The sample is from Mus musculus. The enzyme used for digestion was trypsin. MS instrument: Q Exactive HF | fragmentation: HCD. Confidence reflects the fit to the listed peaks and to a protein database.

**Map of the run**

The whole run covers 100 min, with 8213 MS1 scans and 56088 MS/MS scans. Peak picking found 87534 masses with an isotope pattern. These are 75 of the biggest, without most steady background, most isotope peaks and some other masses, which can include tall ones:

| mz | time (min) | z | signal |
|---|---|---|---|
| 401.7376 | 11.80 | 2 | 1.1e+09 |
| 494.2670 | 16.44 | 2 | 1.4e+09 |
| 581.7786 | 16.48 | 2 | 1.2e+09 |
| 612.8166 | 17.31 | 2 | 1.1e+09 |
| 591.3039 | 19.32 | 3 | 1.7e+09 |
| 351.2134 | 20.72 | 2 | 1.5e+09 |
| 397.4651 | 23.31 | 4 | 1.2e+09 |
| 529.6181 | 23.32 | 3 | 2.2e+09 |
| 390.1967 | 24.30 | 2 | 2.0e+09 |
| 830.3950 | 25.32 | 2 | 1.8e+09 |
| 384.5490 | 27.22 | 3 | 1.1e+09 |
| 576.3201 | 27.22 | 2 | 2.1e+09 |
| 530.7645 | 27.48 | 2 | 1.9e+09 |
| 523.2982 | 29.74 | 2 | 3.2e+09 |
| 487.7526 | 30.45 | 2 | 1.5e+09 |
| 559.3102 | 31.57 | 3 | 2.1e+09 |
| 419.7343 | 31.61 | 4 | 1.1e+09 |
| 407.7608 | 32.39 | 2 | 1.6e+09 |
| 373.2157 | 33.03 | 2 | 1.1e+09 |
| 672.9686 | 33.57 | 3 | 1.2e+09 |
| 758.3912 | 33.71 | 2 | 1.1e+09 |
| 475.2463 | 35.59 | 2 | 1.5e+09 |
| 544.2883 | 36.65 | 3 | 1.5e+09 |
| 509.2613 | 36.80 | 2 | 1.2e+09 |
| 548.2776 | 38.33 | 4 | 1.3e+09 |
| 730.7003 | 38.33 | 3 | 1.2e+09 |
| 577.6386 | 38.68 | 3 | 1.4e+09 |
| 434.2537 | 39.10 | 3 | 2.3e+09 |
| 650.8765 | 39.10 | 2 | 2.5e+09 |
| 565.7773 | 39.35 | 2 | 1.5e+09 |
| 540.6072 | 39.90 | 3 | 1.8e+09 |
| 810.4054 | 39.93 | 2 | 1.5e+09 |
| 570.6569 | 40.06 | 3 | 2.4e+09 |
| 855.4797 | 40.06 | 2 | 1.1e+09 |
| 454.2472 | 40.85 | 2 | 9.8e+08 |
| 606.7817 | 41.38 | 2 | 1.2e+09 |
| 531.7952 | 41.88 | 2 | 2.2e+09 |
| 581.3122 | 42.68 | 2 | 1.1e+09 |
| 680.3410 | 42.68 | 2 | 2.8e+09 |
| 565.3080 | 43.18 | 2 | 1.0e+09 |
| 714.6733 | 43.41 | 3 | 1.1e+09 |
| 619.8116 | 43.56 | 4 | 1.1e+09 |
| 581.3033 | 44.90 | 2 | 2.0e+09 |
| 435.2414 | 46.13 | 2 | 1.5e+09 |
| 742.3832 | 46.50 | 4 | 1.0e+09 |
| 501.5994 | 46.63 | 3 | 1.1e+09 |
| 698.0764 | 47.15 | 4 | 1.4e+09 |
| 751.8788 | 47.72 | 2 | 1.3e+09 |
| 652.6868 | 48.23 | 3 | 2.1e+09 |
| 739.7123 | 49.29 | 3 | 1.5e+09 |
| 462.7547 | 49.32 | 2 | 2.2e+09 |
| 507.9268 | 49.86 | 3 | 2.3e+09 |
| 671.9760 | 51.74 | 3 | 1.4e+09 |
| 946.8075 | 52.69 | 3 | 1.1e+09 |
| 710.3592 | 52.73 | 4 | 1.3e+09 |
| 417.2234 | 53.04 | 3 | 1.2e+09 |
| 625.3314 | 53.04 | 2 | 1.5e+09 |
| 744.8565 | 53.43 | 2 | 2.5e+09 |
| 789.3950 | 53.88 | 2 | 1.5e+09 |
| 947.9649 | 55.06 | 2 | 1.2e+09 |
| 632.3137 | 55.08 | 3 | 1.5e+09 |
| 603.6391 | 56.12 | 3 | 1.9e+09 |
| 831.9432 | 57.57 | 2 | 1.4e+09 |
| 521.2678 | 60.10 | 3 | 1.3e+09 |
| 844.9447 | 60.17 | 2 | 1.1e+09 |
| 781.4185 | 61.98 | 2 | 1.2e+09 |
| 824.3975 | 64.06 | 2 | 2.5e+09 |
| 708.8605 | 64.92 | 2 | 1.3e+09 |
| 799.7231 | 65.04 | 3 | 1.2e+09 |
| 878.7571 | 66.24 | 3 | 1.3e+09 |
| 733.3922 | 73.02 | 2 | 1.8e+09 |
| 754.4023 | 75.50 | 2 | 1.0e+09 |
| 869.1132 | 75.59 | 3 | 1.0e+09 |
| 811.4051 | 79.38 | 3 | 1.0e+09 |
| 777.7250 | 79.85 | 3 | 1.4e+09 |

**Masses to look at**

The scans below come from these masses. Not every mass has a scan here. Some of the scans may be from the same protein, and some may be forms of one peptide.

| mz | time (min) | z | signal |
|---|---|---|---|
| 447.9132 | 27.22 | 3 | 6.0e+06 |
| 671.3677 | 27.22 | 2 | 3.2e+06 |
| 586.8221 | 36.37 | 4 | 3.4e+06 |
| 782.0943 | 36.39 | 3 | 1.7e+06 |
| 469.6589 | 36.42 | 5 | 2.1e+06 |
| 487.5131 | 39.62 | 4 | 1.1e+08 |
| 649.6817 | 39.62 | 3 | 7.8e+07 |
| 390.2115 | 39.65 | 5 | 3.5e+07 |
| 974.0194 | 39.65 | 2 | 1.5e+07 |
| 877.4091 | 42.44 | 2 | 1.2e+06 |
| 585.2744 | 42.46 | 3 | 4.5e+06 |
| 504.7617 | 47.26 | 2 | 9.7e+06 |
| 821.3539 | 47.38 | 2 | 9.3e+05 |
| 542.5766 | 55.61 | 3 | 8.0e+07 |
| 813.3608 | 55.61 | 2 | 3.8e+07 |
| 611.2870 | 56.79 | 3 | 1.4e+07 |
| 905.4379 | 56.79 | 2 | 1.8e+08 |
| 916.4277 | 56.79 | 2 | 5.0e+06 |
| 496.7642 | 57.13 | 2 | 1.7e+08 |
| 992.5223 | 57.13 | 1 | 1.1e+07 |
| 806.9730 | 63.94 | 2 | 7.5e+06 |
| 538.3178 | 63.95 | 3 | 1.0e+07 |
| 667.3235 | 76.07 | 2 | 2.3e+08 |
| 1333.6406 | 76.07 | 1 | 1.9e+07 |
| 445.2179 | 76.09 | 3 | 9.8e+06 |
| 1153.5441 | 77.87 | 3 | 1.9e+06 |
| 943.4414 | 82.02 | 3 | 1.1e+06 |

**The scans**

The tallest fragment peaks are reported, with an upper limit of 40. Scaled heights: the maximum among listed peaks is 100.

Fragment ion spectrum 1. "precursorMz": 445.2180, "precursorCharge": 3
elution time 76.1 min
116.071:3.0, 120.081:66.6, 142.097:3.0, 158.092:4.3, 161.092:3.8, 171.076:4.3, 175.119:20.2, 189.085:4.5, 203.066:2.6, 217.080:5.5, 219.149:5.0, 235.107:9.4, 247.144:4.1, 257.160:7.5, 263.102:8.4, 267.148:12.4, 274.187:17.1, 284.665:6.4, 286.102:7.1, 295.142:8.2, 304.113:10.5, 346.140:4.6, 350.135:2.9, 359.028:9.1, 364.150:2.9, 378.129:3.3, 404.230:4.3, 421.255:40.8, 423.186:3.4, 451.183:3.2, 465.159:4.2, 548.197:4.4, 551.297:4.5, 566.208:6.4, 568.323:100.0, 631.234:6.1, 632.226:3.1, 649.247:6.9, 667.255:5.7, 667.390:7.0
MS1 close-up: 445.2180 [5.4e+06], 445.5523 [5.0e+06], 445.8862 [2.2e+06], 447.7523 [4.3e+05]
Proposed peptide: TSDFDTVFFVR
Est. probability: 99%
Source protein: Myosin-binding protein C, fast-type (Mybpc2, Q5XKE0)
Peak assignments:
116.071:3.0 ?, 120.081:66.6 Imm-F, 142.097:3.0 ?, 158.092:4.3 y1-NH3, 161.092:3.8 a2, 171.076:4.3 b2-H2O, 175.119:20.2 y1, 189.085:4.5 b2, 203.066:2.6 int(SD), 217.080:5.5 int(DT), 219.149:5.0 int(VF-CO), 235.107:9.4 int(DF-CO), 247.144:4.1 int(VF), 257.160:7.5 y2-NH3, 263.102:8.4 int(DF), 267.148:12.4 int(FF-CO), 274.187:17.1 y2, 284.665:6.4 y4²⁺, 286.102:7.1 b3-H2O, 295.142:8.2 int(FF), 304.113:10.5 b3, 346.140:4.6 int(FDT-H2O), 350.135:2.9 int(SDF), 359.028:9.1 ?, 364.150:2.9 int(FDT), 378.129:3.3 int(DFD), 404.230:4.3 y3-NH3, 421.255:40.8 y3, 423.186:3.4 a4, 451.183:3.2 b4, 465.159:4.2 int(SDFD), 548.197:4.4 b5-H2O, 551.297:4.5 y4-NH3, 566.208:6.4 b5, 568.323:100.0 y4, 631.234:6.1 ?, 632.226:3.1 ?, 649.247:6.9 b6-H2O, 667.255:5.7 b6, 667.390:7.0 y5

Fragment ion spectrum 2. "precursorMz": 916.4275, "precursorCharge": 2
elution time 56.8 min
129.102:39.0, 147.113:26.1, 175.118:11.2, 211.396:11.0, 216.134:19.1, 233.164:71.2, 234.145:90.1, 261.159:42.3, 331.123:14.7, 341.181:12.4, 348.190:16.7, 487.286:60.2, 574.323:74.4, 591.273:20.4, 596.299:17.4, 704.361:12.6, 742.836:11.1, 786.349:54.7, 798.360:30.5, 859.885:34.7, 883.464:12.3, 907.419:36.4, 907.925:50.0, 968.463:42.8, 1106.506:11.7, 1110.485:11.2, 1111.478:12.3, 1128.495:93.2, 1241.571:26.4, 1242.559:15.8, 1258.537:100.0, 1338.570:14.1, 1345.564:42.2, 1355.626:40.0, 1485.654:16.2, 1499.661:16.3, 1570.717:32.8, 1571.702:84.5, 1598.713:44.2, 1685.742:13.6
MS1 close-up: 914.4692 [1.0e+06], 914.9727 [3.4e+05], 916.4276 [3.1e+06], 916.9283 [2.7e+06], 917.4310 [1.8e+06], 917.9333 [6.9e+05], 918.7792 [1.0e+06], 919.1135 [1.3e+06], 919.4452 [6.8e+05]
Proposed peptide: IFSENIC[Carbamidomethyl]GLSDSPGVSK plus a sodium ion in place of a proton (+21.982 Da), site not determined
Est. probability: 90%
Source protein: Myosin-binding protein C, fast-type (Mybpc2, Q5XKE0)
Peak assignments:
129.102:39.0 y1-H2O, 147.113:26.1 y1, 175.118:11.2 ?, 211.396:11.0 ?, 216.134:19.1 y2-H2O, 233.164:71.2 a2, 234.145:90.1 y2, 261.159:42.3 b2, 331.123:14.7 int(SEN), 341.181:12.4 int(SPGV), 348.190:16.7 b3, 487.286:60.2 y5, 574.323:74.4 y6, 591.273:20.4 b5, 596.299:17.4 ?, 704.361:12.6 b6, 742.836:11.1 y14²⁺, 786.349:54.7 y15²⁺, 798.360:30.5 y8, 859.885:34.7 y16²⁺, 883.464:12.3 ?, 907.419:36.4 p-H2O²⁺, 907.925:50.0 p-H2O²⁺+i, 968.463:42.8 y10, 1106.506:11.7 ?, 1110.485:11.2 y11-H2O, 1111.478:12.3 y11-NH3, 1128.495:93.2 y11, 1241.571:26.4 y12, 1242.559:15.8 ?, 1258.537:100.0 b11, 1338.570:14.1 ?, 1345.564:42.2 b12, 1355.626:40.0 y13, 1485.654:16.2 ?, 1499.661:16.3 ?, 1570.717:32.8 a15, 1571.702:84.5 y15, 1598.713:44.2 b15, 1685.742:13.6 b16

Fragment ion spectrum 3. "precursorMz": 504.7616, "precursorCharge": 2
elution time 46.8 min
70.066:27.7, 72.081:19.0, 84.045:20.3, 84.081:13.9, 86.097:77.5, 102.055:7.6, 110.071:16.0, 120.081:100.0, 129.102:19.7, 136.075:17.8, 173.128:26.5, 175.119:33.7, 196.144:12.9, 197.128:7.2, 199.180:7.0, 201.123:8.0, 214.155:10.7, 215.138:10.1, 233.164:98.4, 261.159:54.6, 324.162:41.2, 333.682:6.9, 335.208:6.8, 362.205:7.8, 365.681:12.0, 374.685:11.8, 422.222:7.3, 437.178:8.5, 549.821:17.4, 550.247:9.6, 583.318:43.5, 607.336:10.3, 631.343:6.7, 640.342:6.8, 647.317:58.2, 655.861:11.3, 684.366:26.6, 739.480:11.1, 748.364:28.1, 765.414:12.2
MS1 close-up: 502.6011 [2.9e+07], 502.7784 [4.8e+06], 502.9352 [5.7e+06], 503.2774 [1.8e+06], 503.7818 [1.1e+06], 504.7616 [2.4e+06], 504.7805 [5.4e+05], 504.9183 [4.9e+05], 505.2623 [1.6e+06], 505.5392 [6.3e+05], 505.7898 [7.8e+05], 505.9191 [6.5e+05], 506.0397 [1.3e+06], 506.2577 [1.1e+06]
Proposed peptide: FLTPLM[Oxidation]DR
Est. probability: 99%
Source protein: Myosin-binding protein C, fast-type (Mybpc2, Q5XKE0)
Peak assignments:
70.066:27.7 Imm-P, 72.081:19.0 ?, 84.045:20.3 ?, 84.081:13.9 ?, 86.097:77.5 Imm-L/I, 102.055:7.6 ?, 110.071:16.0 ?, 120.081:100.0 Imm-F, 129.102:19.7 ?, 136.075:17.8 ?, 173.128:26.5 ?, 175.119:33.7 y1, 196.144:12.9 ?, 197.128:7.2 int(LT-H2O), 199.180:7.0 ?, 201.123:8.0 ?, 214.155:10.7 ?, 215.138:10.1 int(LT), 233.164:98.4 a2, 261.159:54.6 b2, 324.162:41.2 y5²⁺, 333.682:6.9 ?, 335.208:6.8 ?, 362.205:7.8 b3, 365.681:12.0 y6-H2O²⁺, 374.685:11.8 y6²⁺, 422.222:7.3 y7-H2O²⁺, 437.178:8.5 y3, 549.821:17.4 ?, 550.247:9.6 ?, 583.318:43.5 y5-CH4SO, 607.336:10.3 ?, 631.343:6.7 ?, 640.342:6.8 ?, 647.317:58.2 y5, 655.861:11.3 ?, 684.366:26.6 y6-CH4SO, 739.480:11.1 ?, 748.364:28.1 y6, 765.414:12.2 ?

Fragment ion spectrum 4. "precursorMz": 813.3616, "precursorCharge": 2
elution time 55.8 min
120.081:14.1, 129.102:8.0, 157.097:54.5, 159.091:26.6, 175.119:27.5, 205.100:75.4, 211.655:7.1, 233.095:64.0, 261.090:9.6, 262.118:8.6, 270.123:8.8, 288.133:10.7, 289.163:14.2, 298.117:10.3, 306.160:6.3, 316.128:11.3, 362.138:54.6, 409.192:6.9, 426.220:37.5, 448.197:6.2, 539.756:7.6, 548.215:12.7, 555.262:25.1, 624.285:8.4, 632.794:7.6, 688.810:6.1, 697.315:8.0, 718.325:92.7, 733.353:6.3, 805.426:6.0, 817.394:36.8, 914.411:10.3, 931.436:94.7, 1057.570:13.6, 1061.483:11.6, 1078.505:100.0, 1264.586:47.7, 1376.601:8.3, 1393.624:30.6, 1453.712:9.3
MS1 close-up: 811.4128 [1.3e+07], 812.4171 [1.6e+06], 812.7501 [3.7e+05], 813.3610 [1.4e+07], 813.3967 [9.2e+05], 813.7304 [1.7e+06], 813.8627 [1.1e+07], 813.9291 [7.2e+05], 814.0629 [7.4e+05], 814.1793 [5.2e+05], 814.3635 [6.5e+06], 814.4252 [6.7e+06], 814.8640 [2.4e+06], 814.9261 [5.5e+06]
Proposed peptide: TMEWFNVYEHNR
Est. probability: 99%
Source protein: Myosin-binding protein C, fast-type (Mybpc2, Q5XKE0)
Peak assignments:
120.081:14.1 Imm-F, 129.102:8.0 ?, 157.097:54.5 ?, 159.091:26.6 Imm-W, 175.119:27.5 y1, 205.100:75.4 a2, 211.655:7.1 ?, 233.095:64.0 b2, 261.090:9.6 int(ME), 262.118:8.6 int(FN), 270.123:8.8 ?, 288.133:10.7 int(EW-CO), 289.163:14.2 y2, 298.117:10.3 int(EW-H2O), 306.160:6.3 ?, 316.128:11.3 int(EW), 362.138:54.6 b3, 409.192:6.9 y3-NH3, 426.220:37.5 y3, 448.197:6.2 int(WFN), 539.756:7.6 y8²⁺, 548.215:12.7 b4, 555.262:25.1 y4, 624.285:8.4 y9-NH3²⁺, 632.794:7.6 y9²⁺, 688.810:6.1 y10-NH3²⁺, 697.315:8.0 y10²⁺, 718.325:92.7 y5, 733.353:6.3 ?, 805.426:6.0 ?, 817.394:36.8 y6, 914.411:10.3 y7-NH3, 931.436:94.7 y7, 1057.570:13.6 ?, 1061.483:11.6 y8-NH3, 1078.505:100.0 y8, 1264.586:47.7 y9, 1376.601:8.3 y10-NH3, 1393.624:30.6 y10, 1453.712:9.3 ?

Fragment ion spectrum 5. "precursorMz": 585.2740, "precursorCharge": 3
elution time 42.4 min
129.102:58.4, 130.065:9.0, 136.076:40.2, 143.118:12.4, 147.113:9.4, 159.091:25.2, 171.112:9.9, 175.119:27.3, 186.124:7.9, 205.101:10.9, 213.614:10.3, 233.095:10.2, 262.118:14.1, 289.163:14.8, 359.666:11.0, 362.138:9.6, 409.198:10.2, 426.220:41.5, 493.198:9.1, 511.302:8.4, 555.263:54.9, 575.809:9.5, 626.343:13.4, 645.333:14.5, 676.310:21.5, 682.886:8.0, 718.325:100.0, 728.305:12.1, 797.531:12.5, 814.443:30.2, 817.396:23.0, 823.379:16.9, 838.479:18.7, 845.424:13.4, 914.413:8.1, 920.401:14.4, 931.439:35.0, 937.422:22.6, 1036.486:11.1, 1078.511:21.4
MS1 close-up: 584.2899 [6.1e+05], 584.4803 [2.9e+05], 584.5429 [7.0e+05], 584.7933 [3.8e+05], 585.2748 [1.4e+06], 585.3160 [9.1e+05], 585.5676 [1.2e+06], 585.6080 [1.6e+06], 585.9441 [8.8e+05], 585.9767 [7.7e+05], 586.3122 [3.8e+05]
Compared with scan 4, this peptide measures about 128.09 Da heavier. Shared peaks include that scan's y1, y2, y3, y4, y5, y6, y7 and y8. Shifted by that mass: scan 4's b4 to 676.310 (b5 here).
Proposed peptide: KTMEWFNVYEHNR
Est. probability: 99%
Source protein: Myosin-binding protein C, fast-type (Mybpc2, Q5XKE0)
Peak assignments:
129.102:58.4 ?, 130.065:9.0 ?, 136.076:40.2 Imm-Y, 143.118:12.4 ?, 147.113:9.4 ?, 159.091:25.2 Imm-W, 171.112:9.9 ?, 175.119:27.3 y1, 186.124:7.9 ?, 205.101:10.9 y3-NH3²⁺, 213.614:10.3 y3²⁺, 233.095:10.2 int(TM), 262.118:14.1 int(FN), 289.163:14.8 y2, 359.666:11.0 y5²⁺, 362.138:9.6 int(TME), 409.198:10.2 y6²⁺, 426.220:41.5 y3, 493.198:9.1 ?, 511.302:8.4 ?, 555.263:54.9 y4, 575.809:9.5 ?, 626.343:13.4 ?, 645.333:14.5 ?, 676.310:21.5 b5, 682.886:8.0 ?, 718.325:100.0 y5, 728.305:12.1 ?, 797.531:12.5 ?, 814.443:30.2 ?, 817.396:23.0 y6, 823.379:16.9 b6, 838.479:18.7 ?, 845.424:13.4 ?, 914.413:8.1 y7-NH3, 920.401:14.4 b7-NH3, 931.439:35.0 y7, 937.422:22.6 b7, 1036.486:11.1 b8, 1078.511:21.4 y8

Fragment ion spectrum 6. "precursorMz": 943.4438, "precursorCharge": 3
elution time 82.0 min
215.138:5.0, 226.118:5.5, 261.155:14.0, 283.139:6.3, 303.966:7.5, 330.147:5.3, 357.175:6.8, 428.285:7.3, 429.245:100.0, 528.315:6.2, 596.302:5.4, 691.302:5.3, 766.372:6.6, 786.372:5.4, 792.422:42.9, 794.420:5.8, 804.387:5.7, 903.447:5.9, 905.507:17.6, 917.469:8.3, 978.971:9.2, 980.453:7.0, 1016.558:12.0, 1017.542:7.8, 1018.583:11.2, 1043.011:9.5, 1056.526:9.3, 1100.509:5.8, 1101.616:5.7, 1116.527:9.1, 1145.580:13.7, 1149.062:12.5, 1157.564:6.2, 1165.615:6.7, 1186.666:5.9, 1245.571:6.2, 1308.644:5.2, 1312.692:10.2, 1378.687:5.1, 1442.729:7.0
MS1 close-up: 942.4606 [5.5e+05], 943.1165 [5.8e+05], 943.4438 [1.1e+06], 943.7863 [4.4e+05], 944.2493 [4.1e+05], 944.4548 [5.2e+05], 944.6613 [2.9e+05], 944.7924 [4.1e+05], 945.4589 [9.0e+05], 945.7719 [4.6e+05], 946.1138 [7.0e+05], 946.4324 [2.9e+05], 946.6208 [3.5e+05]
Proposed peptide: IGAGGIDGYLVEYC[Carbamidomethyl]LEGSEEWVPANK isolated at M+2
Est. probability: 90%
Source protein: Myosin-binding protein C, fast-type (Mybpc2, Q5XKE0)
Peak assignments:
215.138:5.0 ?, 226.118:5.5 ?, 261.155:14.0 y2, 283.139:6.3 int(PAN), 303.966:7.5 ?, 330.147:5.3 ?, 357.175:6.8 ?, 428.285:7.3 ?, 429.245:100.0 y4, 528.315:6.2 y5, 596.302:5.4 ?, 691.302:5.3 ?, 766.372:6.6 ?, 786.372:5.4 b9-H2O, 792.422:42.9 ?, 794.420:5.8 ?, 804.387:5.7 b9, 903.447:5.9 ?, 905.507:17.6 ?, 917.469:8.3 b10, 978.971:9.2 ?, 980.453:7.0 ?, 1016.558:12.0 ?, 1017.542:7.8 ?, 1018.583:11.2 ?, 1043.011:9.5 ?, 1056.526:9.3 ?, 1100.509:5.8 ?, 1101.616:5.7 ?, 1116.527:9.1 y10, 1145.580:13.7 b12, 1149.062:12.5 ?, 1157.564:6.2 ?, 1165.615:6.7 ?, 1186.666:5.9 ?, 1245.571:6.2 y11, 1308.644:5.2 b13, 1312.692:10.2 ?, 1378.687:5.1 ?, 1442.729:7.0 ?

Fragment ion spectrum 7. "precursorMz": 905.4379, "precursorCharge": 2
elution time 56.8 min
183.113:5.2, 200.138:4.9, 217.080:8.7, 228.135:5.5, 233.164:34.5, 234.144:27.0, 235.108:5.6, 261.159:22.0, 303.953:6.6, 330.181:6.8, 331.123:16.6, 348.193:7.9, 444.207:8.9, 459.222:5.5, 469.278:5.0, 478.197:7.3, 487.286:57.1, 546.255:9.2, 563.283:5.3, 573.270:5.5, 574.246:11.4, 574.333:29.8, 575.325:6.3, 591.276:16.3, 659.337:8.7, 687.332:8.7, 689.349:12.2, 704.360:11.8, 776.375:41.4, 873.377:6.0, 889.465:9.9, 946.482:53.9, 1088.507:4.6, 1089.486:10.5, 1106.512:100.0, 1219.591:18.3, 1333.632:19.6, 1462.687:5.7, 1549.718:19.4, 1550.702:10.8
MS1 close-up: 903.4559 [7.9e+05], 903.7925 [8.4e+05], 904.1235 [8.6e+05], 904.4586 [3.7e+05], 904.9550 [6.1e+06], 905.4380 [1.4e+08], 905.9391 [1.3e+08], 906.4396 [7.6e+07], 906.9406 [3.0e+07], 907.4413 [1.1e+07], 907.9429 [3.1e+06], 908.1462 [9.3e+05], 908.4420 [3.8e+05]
Relative to scan 2, the neutral mass is about 21.98 Da lighter. Recurring here: scan 2's b2, b3, b5, b6, y2 and y5. Shifted by that mass: that scan's y8 to 776.375, y10 to 946.482, y11 to 1106.512, y12 to 1219.591, y13 to 1333.632.
Proposed peptide: IFSENIC[Carbamidomethyl]GLSDSPGVSK
Est. probability: 99%
Source protein: Myosin-binding protein C, fast-type (Mybpc2, Q5XKE0)
Peak assignments:
183.113:5.2 ?, 200.138:4.9 int(NI-CO), 217.080:8.7 int(SE), 228.135:5.5 int(NI), 233.164:34.5 a2, 234.144:27.0 y2, 235.108:5.6 int(FS), 261.159:22.0 b2, 303.953:6.6 ?, 330.181:6.8 b3-H2O, 331.123:16.6 int(SEN), 348.193:7.9 b3, 444.207:8.9 int(SENI), 459.222:5.5 b4-H2O, 469.278:5.0 y5-H2O, 478.197:7.3 ?, 487.286:57.1 y5, 546.255:9.2 ?, 563.283:5.3 a5, 573.270:5.5 b5-H2O, 574.246:11.4 b5-NH3, 574.333:29.8 ?, 575.325:6.3 ?, 591.276:16.3 b5, 659.337:8.7 ?, 687.332:8.7 b6-NH3, 689.349:12.2 y7, 704.360:11.8 b6, 776.375:41.4 y8, 873.377:6.0 ?, 889.465:9.9 y9, 946.482:53.9 y10, 1088.507:4.6 y11-H2O, 1089.486:10.5 y11-NH3, 1106.512:100.0 y11, 1219.591:18.3 y12, 1333.632:19.6 y13, 1462.687:5.7 y14, 1549.718:19.4 y15, 1550.702:10.8 ?

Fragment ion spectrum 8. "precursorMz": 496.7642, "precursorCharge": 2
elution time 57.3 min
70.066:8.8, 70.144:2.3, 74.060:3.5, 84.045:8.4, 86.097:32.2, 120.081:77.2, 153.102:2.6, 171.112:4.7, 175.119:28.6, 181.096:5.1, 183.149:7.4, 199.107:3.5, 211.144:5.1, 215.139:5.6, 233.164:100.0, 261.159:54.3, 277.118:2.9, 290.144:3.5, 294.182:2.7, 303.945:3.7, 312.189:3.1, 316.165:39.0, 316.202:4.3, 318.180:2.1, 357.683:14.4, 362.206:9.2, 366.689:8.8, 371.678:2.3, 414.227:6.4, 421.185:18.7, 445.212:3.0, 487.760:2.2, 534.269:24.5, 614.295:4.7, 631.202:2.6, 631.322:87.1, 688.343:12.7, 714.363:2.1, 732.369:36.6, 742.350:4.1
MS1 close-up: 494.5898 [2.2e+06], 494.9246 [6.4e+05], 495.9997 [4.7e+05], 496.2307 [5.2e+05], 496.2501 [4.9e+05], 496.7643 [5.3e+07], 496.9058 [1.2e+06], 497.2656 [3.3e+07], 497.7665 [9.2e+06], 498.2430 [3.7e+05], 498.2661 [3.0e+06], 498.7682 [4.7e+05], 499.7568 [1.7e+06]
Compared with scan 3, this peptide measures about 15.99 Da lighter. Recurring here: scan 3's b2, b3 and y1. Shifted by that mass, divided by the ion's charge: that scan's y3 to 421.185, y5 to 631.322, y5²⁺ to 316.165, y6 to 732.369, y6²⁺ to 366.689.
Proposed peptide: FLTPLMDR
Est. probability: 99%
Source protein: Myosin-binding protein C, fast-type (Mybpc2, Q5XKE0)
Peak assignments:
70.066:8.8 Imm-P, 70.144:2.3 ?, 74.060:3.5 Imm-T, 84.045:8.4 ?, 86.097:32.2 Imm-L/I, 120.081:77.2 Imm-F, 153.102:2.6 ?, 171.112:4.7 int(TP-CO), 175.119:28.6 y1, 181.096:5.1 int(TP-H2O), 183.149:7.4 int(PL-CO), 199.107:3.5 int(TP), 211.144:5.1 int(PL), 215.139:5.6 int(LT), 233.164:100.0 a2, 261.159:54.3 b2, 277.118:2.9 ?, 290.144:3.5 y2, 294.182:2.7 int(LTP-H2O), 303.945:3.7 ?, 312.189:3.1 int(LTP), 316.165:39.0 y5²⁺, 316.202:4.3 ?, 318.180:2.1 ?, 357.683:14.4 y6-H2O²⁺, 362.206:9.2 b3, 366.689:8.8 y6²⁺, 371.678:2.3 ?, 414.227:6.4 y7-H2O²⁺, 421.185:18.7 y3, 445.212:3.0 ?, 487.760:2.2 p-H2O²⁺, 534.269:24.5 y4, 614.295:4.7 y5-NH3, 631.202:2.6 ?, 631.322:87.1 y5, 688.343:12.7 ?, 714.363:2.1 y6-H2O, 732.369:36.6 y6, 742.350:4.1 ?

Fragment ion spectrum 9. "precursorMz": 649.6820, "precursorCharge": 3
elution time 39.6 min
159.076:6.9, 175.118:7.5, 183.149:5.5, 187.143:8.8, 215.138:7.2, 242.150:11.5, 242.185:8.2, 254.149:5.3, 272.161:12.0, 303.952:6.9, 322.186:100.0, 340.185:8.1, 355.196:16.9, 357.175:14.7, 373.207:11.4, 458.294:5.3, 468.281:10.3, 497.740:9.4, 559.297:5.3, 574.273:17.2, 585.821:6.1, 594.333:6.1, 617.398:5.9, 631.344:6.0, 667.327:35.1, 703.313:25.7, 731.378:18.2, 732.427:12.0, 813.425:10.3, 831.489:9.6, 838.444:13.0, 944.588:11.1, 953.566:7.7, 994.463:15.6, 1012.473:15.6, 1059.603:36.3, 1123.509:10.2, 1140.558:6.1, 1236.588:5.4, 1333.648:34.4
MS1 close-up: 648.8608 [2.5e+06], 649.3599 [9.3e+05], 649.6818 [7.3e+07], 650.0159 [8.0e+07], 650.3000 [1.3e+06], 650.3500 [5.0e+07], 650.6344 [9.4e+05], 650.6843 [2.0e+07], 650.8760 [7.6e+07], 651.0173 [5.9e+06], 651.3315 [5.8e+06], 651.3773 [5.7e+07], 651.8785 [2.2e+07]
Proposed peptide: TGITLKPLEYKEHDFR
Est. probability: 99%
Source protein: Myosin-binding protein C, fast-type (Mybpc2, Q5XKE0)
Peak assignments:
159.076:6.9 b2, 175.118:7.5 y1, 183.149:5.5 ?, 187.143:8.8 int(IT-CO), 215.138:7.2 int(IT), 242.150:11.5 ?, 242.185:8.2 int(LK), 254.149:5.3 b3-H2O, 272.161:12.0 b3, 303.952:6.9 ?, 322.186:100.0 y2, 340.185:8.1 int(PLE), 355.196:16.9 b4-H2O, 357.175:14.7 ?, 373.207:11.4 b4, 458.294:5.3 ?, 468.281:10.3 b5-H2O, 497.740:9.4 y7²⁺, 559.297:5.3 y13³⁺, 574.273:17.2 y4, 585.821:6.1 ?, 594.333:6.1 ?, 617.398:5.9 ?, 631.344:6.0 int(PLEYK), 667.327:35.1 y10²⁺, 703.313:25.7 y5, 731.378:18.2 y11²⁺, 732.427:12.0 ?, 813.425:10.3 b14²⁺, 831.489:9.6 ?, 838.444:13.0 y13²⁺, 944.588:11.1 ?, 953.566:7.7 b9, 994.463:15.6 y7, 1012.473:15.6 ?, 1059.603:36.3 ?, 1123.509:10.2 y8, 1140.558:6.1 ?, 1236.588:5.4 y9, 1333.648:34.4 y10

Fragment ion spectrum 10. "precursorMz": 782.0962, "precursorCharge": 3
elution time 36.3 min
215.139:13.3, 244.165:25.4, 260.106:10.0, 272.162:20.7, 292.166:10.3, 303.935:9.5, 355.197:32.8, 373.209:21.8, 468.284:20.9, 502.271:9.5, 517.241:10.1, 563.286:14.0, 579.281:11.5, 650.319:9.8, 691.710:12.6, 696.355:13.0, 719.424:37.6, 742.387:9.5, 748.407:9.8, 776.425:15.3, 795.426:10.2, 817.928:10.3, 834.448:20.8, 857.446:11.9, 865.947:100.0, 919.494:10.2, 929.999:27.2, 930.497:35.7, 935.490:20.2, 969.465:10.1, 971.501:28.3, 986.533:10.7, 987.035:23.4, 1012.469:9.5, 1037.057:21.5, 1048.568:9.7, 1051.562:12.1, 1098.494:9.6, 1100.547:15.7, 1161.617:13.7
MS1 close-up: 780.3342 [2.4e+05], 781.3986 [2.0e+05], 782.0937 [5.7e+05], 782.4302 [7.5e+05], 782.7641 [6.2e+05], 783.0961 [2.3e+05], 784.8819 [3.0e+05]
Compared with scan 9, the neutral mass is about 397.24 Da heavier. Shared peaks include scan 9's b3 and b4. Shifted by that mass, divided by the ion's charge: scan 9's y2 to 719.424 (y6 here), y4 to 971.501 (y8 here), y5 to 1100.547 (y9 here), y7²⁺ to 696.355 (y11²⁺ here), y10²⁺ to 865.947 (y14²⁺ here).
Proposed peptide: TGITLKPLEYKEHDFRTAPK
Est. probability: 99%
Source protein: Myosin-binding protein C, fast-type (Mybpc2, Q5XKE0)
Peak assignments:
215.139:13.3 int(IT), 244.165:25.4 y2, 260.106:10.0 ?, 272.162:20.7 b3, 292.166:10.3 int(YK), 303.935:9.5 ?, 355.197:32.8 b4-H2O, 373.209:21.8 b4, 468.284:20.9 b5-H2O, 502.271:9.5 ?, 517.241:10.1 ?, 563.286:14.0 ?, 579.281:11.5 ?, 650.319:9.8 ?, 691.710:12.6 y17³⁺, 696.355:13.0 y11²⁺, 719.424:37.6 y6, 742.387:9.5 ?, 748.407:9.8 y19³⁺, 776.425:15.3 p-NH3³⁺, 795.426:10.2 ?, 817.928:10.3 ?, 834.448:20.8 y7, 857.446:11.9 ?, 865.947:100.0 y14²⁺, 919.494:10.2 ?, 929.999:27.2 y15²⁺, 930.497:35.7 y15²⁺+i, 935.490:20.2 ?, 969.465:10.1 ?, 971.501:28.3 y8, 986.533:10.7 y16²⁺, 987.035:23.4 y16²⁺+i, 1012.469:9.5 ?, 1037.057:21.5 y17²⁺, 1048.568:9.7 ?, 1051.562:12.1 ?, 1098.494:9.6 ?, 1100.547:15.7 y9, 1161.617:13.7 ?

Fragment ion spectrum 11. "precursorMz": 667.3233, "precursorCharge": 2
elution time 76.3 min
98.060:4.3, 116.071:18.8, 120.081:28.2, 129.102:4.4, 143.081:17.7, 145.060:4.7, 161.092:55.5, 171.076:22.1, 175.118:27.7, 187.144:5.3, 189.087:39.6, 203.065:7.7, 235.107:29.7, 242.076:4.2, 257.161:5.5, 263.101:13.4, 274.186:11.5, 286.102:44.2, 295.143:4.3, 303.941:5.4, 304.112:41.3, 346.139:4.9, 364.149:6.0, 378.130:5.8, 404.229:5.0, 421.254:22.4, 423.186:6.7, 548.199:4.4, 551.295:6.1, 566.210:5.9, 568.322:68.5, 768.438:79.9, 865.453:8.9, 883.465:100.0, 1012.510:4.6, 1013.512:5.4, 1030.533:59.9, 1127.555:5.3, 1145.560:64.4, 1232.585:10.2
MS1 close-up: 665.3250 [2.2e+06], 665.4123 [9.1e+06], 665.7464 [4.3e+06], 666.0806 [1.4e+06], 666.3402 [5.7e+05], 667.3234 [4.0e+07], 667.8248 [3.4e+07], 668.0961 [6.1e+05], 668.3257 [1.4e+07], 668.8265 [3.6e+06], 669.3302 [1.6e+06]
Same neutral mass as scan 1, in a different charge state and at about the same time. Shared peaks include scan 1's b2, b3, b5, y1, y2, y3 and y4.
Proposed peptide: TSDFDTVFFVR
Est. probability: 99%
Source protein: Myosin-binding protein C, fast-type (Mybpc2, Q5XKE0)
Peak assignments:
98.060:4.3 ?, 116.071:18.8 ?, 120.081:28.2 Imm-F, 129.102:4.4 ?, 143.081:17.7 ?, 145.060:4.7 ?, 161.092:55.5 a2, 171.076:22.1 b2-H2O, 175.118:27.7 y1, 187.144:5.3 ?, 189.087:39.6 b2, 203.065:7.7 int(SD), 235.107:29.7 int(DF-CO), 242.076:4.2 ?, 257.161:5.5 y2-NH3, 263.101:13.4 int(DF), 274.186:11.5 y2, 286.102:44.2 b3-H2O, 295.143:4.3 int(FF), 303.941:5.4 ?, 304.112:41.3 b3, 346.139:4.9 int(FDT-H2O), 364.149:6.0 int(FDT), 378.130:5.8 int(DFD), 404.229:5.0 y3-NH3, 421.254:22.4 y3, 423.186:6.7 ?, 548.199:4.4 b5-H2O, 551.295:6.1 y4-NH3, 566.210:5.9 b5, 568.322:68.5 y4, 768.438:79.9 y6, 865.453:8.9 y7-H2O, 883.465:100.0 y7, 1012.510:4.6 ?, 1013.512:5.4 y8-NH3, 1030.533:59.9 y8, 1127.555:5.3 y9-H2O, 1145.560:64.4 y9, 1232.585:10.2 y10

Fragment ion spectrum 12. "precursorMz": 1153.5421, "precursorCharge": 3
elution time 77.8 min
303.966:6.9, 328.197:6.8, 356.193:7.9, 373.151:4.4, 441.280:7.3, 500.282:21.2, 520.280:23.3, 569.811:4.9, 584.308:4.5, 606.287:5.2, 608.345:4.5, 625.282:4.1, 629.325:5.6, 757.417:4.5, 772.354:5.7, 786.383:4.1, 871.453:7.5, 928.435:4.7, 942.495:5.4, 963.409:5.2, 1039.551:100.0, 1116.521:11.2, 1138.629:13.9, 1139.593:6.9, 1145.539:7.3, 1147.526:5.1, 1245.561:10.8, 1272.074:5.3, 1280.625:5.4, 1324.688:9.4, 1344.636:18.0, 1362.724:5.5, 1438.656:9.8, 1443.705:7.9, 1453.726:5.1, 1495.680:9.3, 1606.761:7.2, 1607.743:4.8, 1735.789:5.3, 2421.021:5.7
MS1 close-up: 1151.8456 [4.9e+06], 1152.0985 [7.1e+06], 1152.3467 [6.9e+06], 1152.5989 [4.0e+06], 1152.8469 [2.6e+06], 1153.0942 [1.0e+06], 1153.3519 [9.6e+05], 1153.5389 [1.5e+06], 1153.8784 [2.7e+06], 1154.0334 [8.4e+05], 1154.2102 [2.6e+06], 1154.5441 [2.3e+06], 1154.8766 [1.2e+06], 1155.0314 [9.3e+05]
Proposed peptide: IGAGGIDGYLVEYC[Carbamidomethyl]LEGSEEWVPANKEPVER, carrying a sodium ion in place of a proton (+21.982 Da) at an undetermined site
Est. probability: 40%
Source protein: Myosin-binding protein C, fast-type (Mybpc2, Q5XKE0), if the peptide is right
Peak assignments:
303.966:6.9 ?, 328.197:6.8 a5, 356.193:7.9 b5, 373.151:4.4 ?, 441.280:7.3 ?, 500.282:21.2 y4, 520.280:23.3 y9²⁺, 569.811:4.9 y10²⁺, 584.308:4.5 b7, 606.287:5.2 ?, 608.345:4.5 ?, 625.282:4.1 ?, 629.325:5.6 y5, 757.417:4.5 y6, 772.354:5.7 ?, 786.383:4.1 b9-H2O, 871.453:7.5 y7, 928.435:4.7 y16²⁺, 942.495:5.4 y8, 963.409:5.2 ?, 1039.551:100.0 y9, 1116.521:11.2 ?, 1138.629:13.9 y10, 1139.593:6.9 ?, 1145.539:7.3 ?, 1147.526:5.1 p-H2O³⁺, 1245.561:10.8 ?, 1272.074:5.3 ?, 1280.625:5.4 ?, 1324.688:9.4 y11, 1344.636:18.0 ?, 1362.724:5.5 ?, 1438.656:9.8 ?, 1443.705:7.9 ?, 1453.726:5.1 y12, 1495.680:9.3 y25²⁺, 1606.761:7.2 ?, 1607.743:4.8 ?, 1735.789:5.3 ?, 2421.021:5.7 ?

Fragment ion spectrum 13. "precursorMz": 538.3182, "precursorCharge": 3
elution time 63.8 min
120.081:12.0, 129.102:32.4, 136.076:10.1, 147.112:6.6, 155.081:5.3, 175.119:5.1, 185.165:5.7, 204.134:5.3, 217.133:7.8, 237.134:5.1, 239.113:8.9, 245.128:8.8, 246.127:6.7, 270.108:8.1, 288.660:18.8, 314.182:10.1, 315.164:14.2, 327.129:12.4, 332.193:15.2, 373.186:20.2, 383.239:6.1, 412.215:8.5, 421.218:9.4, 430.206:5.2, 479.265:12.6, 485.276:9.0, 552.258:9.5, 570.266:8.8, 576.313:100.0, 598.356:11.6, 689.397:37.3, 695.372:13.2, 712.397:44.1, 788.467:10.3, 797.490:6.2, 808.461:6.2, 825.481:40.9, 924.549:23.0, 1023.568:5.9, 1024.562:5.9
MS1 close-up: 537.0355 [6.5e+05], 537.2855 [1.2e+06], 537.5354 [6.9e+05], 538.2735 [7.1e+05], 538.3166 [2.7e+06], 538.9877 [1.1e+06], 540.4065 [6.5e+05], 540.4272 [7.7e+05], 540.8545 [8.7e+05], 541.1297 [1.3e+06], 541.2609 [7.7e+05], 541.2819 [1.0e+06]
Proposed peptide: KVGEALNLVIPFQGK
Est. probability: 99%
Source protein: Myosin-binding protein C, fast-type (Mybpc2, Q5XKE0)
Peak assignments:
120.081:12.0 Imm-F, 129.102:32.4 y1-H2O, 136.076:10.1 ?, 147.112:6.6 y1, 155.081:5.3 ?, 175.119:5.1 ?, 185.165:5.7 ?, 204.134:5.3 y2, 217.133:7.8 int(PF-CO), 237.134:5.1 ?, 239.113:8.9 ?, 245.128:8.8 int(PF), 246.127:6.7 ?, 270.108:8.1 ?, 288.660:18.8 y5²⁺, 314.182:10.1 y3-H2O, 315.164:14.2 y3-NH3, 327.129:12.4 ?, 332.193:15.2 y3, 373.186:20.2 int(PFQ), 383.239:6.1 ?, 412.215:8.5 ?, 421.218:9.4 ?, 430.206:5.2 int(PFQG), 479.265:12.6 y4, 485.276:9.0 b5, 552.258:9.5 ?, 570.266:8.8 ?, 576.313:100.0 y5, 598.356:11.6 b6, 689.397:37.3 y6, 695.372:13.2 b7-NH3, 712.397:44.1 b7, 788.467:10.3 y7, 797.490:6.2 a8, 808.461:6.2 b8-NH3, 825.481:40.9 b8, 924.549:23.0 b9, 1023.568:5.9 ?, 1024.562:5.9 ?

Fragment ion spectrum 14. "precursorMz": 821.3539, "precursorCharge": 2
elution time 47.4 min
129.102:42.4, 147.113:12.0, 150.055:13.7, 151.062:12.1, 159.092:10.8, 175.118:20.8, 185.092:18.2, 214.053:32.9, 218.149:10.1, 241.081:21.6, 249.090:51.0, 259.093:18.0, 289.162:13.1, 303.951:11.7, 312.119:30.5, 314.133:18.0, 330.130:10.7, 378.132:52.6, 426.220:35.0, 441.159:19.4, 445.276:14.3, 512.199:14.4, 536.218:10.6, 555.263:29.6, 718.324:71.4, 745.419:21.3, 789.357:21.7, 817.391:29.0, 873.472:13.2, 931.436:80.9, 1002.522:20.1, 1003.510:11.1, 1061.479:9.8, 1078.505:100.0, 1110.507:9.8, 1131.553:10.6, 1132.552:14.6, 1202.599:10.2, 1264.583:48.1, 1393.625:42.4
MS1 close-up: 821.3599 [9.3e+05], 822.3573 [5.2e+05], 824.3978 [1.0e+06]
Against scan 4, this peptide measures about 15.98 Da heavier. Shared peaks include that scan's y3, y4, y5, y6, y7, y8, y9 and y10. Shifted by that mass: scan 4's b3 to 378.132.
Proposed peptide: TM[Oxidation]EWFNVYEHNR
Est. probability: 90%
Source protein: Myosin-binding protein C, fast-type (Mybpc2, Q5XKE0)
Peak assignments:
129.102:42.4 ?, 147.113:12.0 ?, 150.055:13.7 ?, 151.062:12.1 ?, 159.092:10.8 Imm-W, 175.118:20.8 y1, 185.092:18.2 b2-CH4SO, 214.053:32.9 ?, 218.149:10.1 ?, 241.081:21.6 ?, 249.090:51.0 b2, 259.093:18.0 ?, 289.162:13.1 y2, 303.951:11.7 ?, 312.119:30.5 ?, 314.133:18.0 b3-CH4SO, 330.130:10.7 ?, 378.132:52.6 b3, 426.220:35.0 y3, 441.159:19.4 ?, 445.276:14.3 ?, 512.199:14.4 ?, 536.218:10.6 ?, 555.263:29.6 y4, 718.324:71.4 y5, 745.419:21.3 ?, 789.357:21.7 p-CH4SO²⁺, 817.391:29.0 y6, 873.472:13.2 ?, 931.436:80.9 y7, 1002.522:20.1 ?, 1003.510:11.1 ?, 1061.479:9.8 y8-NH3, 1078.505:100.0 y8, 1110.507:9.8 ?, 1131.553:10.6 ?, 1132.552:14.6 ?, 1202.599:10.2 ?, 1264.583:48.1 y9, 1393.625:42.4 y10

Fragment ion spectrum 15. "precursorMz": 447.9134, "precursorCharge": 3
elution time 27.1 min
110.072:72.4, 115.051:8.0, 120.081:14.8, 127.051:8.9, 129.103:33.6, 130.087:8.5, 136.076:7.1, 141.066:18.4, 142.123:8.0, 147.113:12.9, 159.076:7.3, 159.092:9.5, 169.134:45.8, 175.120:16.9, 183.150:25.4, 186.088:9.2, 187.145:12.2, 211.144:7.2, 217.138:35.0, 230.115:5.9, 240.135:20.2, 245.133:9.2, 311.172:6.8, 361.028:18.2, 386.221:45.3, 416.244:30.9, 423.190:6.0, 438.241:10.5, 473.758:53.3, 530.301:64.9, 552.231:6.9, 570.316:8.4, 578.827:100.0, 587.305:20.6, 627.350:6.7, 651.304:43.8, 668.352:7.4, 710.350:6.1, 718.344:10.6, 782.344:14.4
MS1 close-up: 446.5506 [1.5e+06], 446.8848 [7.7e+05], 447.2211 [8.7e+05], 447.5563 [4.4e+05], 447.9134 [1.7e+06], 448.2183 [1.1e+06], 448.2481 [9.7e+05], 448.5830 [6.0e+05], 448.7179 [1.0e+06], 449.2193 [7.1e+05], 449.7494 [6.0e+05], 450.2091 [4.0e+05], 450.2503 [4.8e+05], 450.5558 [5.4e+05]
Proposed peptide: GGAPLDTSRVNVR
Est. probability: 99%
Source protein: Myosin-binding protein C, fast-type (Mybpc2, Q5XKE0)
Peak assignments:
110.072:72.4 ?, 115.051:8.0 b2, 120.081:14.8 ?, 127.051:8.9 ?, 129.103:33.6 ?, 130.087:8.5 ?, 136.076:7.1 ?, 141.066:18.4 ?, 142.123:8.0 ?, 147.113:12.9 ?, 159.076:7.3 ?, 159.092:9.5 ?, 169.134:45.8 ?, 175.120:16.9 y1, 183.150:25.4 ?, 186.088:9.2 b3, 187.145:12.2 ?, 211.144:7.2 ?, 217.138:35.0 ?, 230.115:5.9 ?, 240.135:20.2 ?, 245.133:9.2 ?, 311.172:6.8 ?, 361.028:18.2 ?, 386.221:45.3 y10³⁺, 416.244:30.9 y7²⁺, 423.190:6.0 ?, 438.241:10.5 ?, 473.758:53.3 y8²⁺, 530.301:64.9 y9²⁺, 552.231:6.9 ?, 570.316:8.4 y10-NH3²⁺, 578.827:100.0 y10²⁺, 587.305:20.6 ?, 627.350:6.7 ?, 651.304:43.8 ?, 668.352:7.4 ?, 710.350:6.1 ?, 718.344:10.6 ?, 782.344:14.4 ?

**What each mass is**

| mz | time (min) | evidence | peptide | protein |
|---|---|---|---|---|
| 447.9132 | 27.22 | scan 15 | GGAPLDTSRVNVR | Mybpc2 |
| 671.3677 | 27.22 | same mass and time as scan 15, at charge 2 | GGAPLDTSRVNVR | Mybpc2 |
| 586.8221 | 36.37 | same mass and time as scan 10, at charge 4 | TGITLKPLEYKEHDFRTAPK | Mybpc2 |
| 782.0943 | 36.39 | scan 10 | TGITLKPLEYKEHDFRTAPK | Mybpc2 |
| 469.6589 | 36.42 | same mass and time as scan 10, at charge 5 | TGITLKPLEYKEHDFRTAPK | Mybpc2 |
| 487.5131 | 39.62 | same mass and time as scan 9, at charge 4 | TGITLKPLEYKEHDFR | Mybpc2 |
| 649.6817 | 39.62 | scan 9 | TGITLKPLEYKEHDFR | Mybpc2 |
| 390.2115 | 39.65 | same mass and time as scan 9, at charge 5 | TGITLKPLEYKEHDFR | Mybpc2 |
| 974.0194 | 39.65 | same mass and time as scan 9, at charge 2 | TGITLKPLEYKEHDFR | Mybpc2 |
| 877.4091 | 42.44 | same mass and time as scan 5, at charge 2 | KTMEWFNVYEHNR | Mybpc2 |
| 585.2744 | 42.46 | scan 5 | KTMEWFNVYEHNR | Mybpc2 |
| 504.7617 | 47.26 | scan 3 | FLTPLM[Oxidation]DR | Mybpc2 |
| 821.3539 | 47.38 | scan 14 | TM[Oxidation]EWFNVYEHNR | Mybpc2 |
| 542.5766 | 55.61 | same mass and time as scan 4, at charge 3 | TMEWFNVYEHNR | Mybpc2 |
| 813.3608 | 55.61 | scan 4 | TMEWFNVYEHNR | Mybpc2 |
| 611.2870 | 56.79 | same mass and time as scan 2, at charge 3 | IFSENIC[Carbamidomethyl]GLSDSPGVSK + a sodium ion in place of a proton (+21.982 Da) (site open) | Mybpc2 |
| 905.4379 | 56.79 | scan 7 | IFSENIC[Carbamidomethyl]GLSDSPGVSK | Mybpc2 |
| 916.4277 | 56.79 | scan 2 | IFSENIC[Carbamidomethyl]GLSDSPGVSK, carrying a sodium ion in place of a proton (+21.982 Da) at an undetermined site | Mybpc2 |
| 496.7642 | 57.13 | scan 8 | FLTPLMDR | Mybpc2 |
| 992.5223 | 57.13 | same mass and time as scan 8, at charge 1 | FLTPLMDR | Mybpc2 |
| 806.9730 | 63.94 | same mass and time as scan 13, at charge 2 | KVGEALNLVIPFQGK | Mybpc2 |
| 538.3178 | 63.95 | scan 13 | KVGEALNLVIPFQGK | Mybpc2 |
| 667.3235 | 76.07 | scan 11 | TSDFDTVFFVR | Mybpc2 |
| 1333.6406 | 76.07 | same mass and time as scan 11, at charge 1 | TSDFDTVFFVR | Mybpc2 |
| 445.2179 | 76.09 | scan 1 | TSDFDTVFFVR | Mybpc2 |
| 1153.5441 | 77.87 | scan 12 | IGAGGIDGYLVEYC[Carbamidomethyl]LEGSEEWVPANKEPVER + a sodium ion in place of a proton (+21.982 Da) (site open) (only a guess) | Mybpc2, if the peptide is right |
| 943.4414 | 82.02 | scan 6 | IGAGGIDGYLVEYC[Carbamidomethyl]LEGSEEWVPANK isolated at M+2 | Mybpc2 |

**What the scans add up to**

- Scans 1, 2, 3, 4, 5, 6, 7, 8, 9, 10, 11, 13, 14 and 15: 10 peptides of Myosin-binding protein C, fast-type (Mybpc2, Q5XKE0). These scans cover residues 758-783, 848-862, 872-895, 970-982, 1001-1017 and 1025-1052 of its 1136 residues. Scan 12 may belong here too.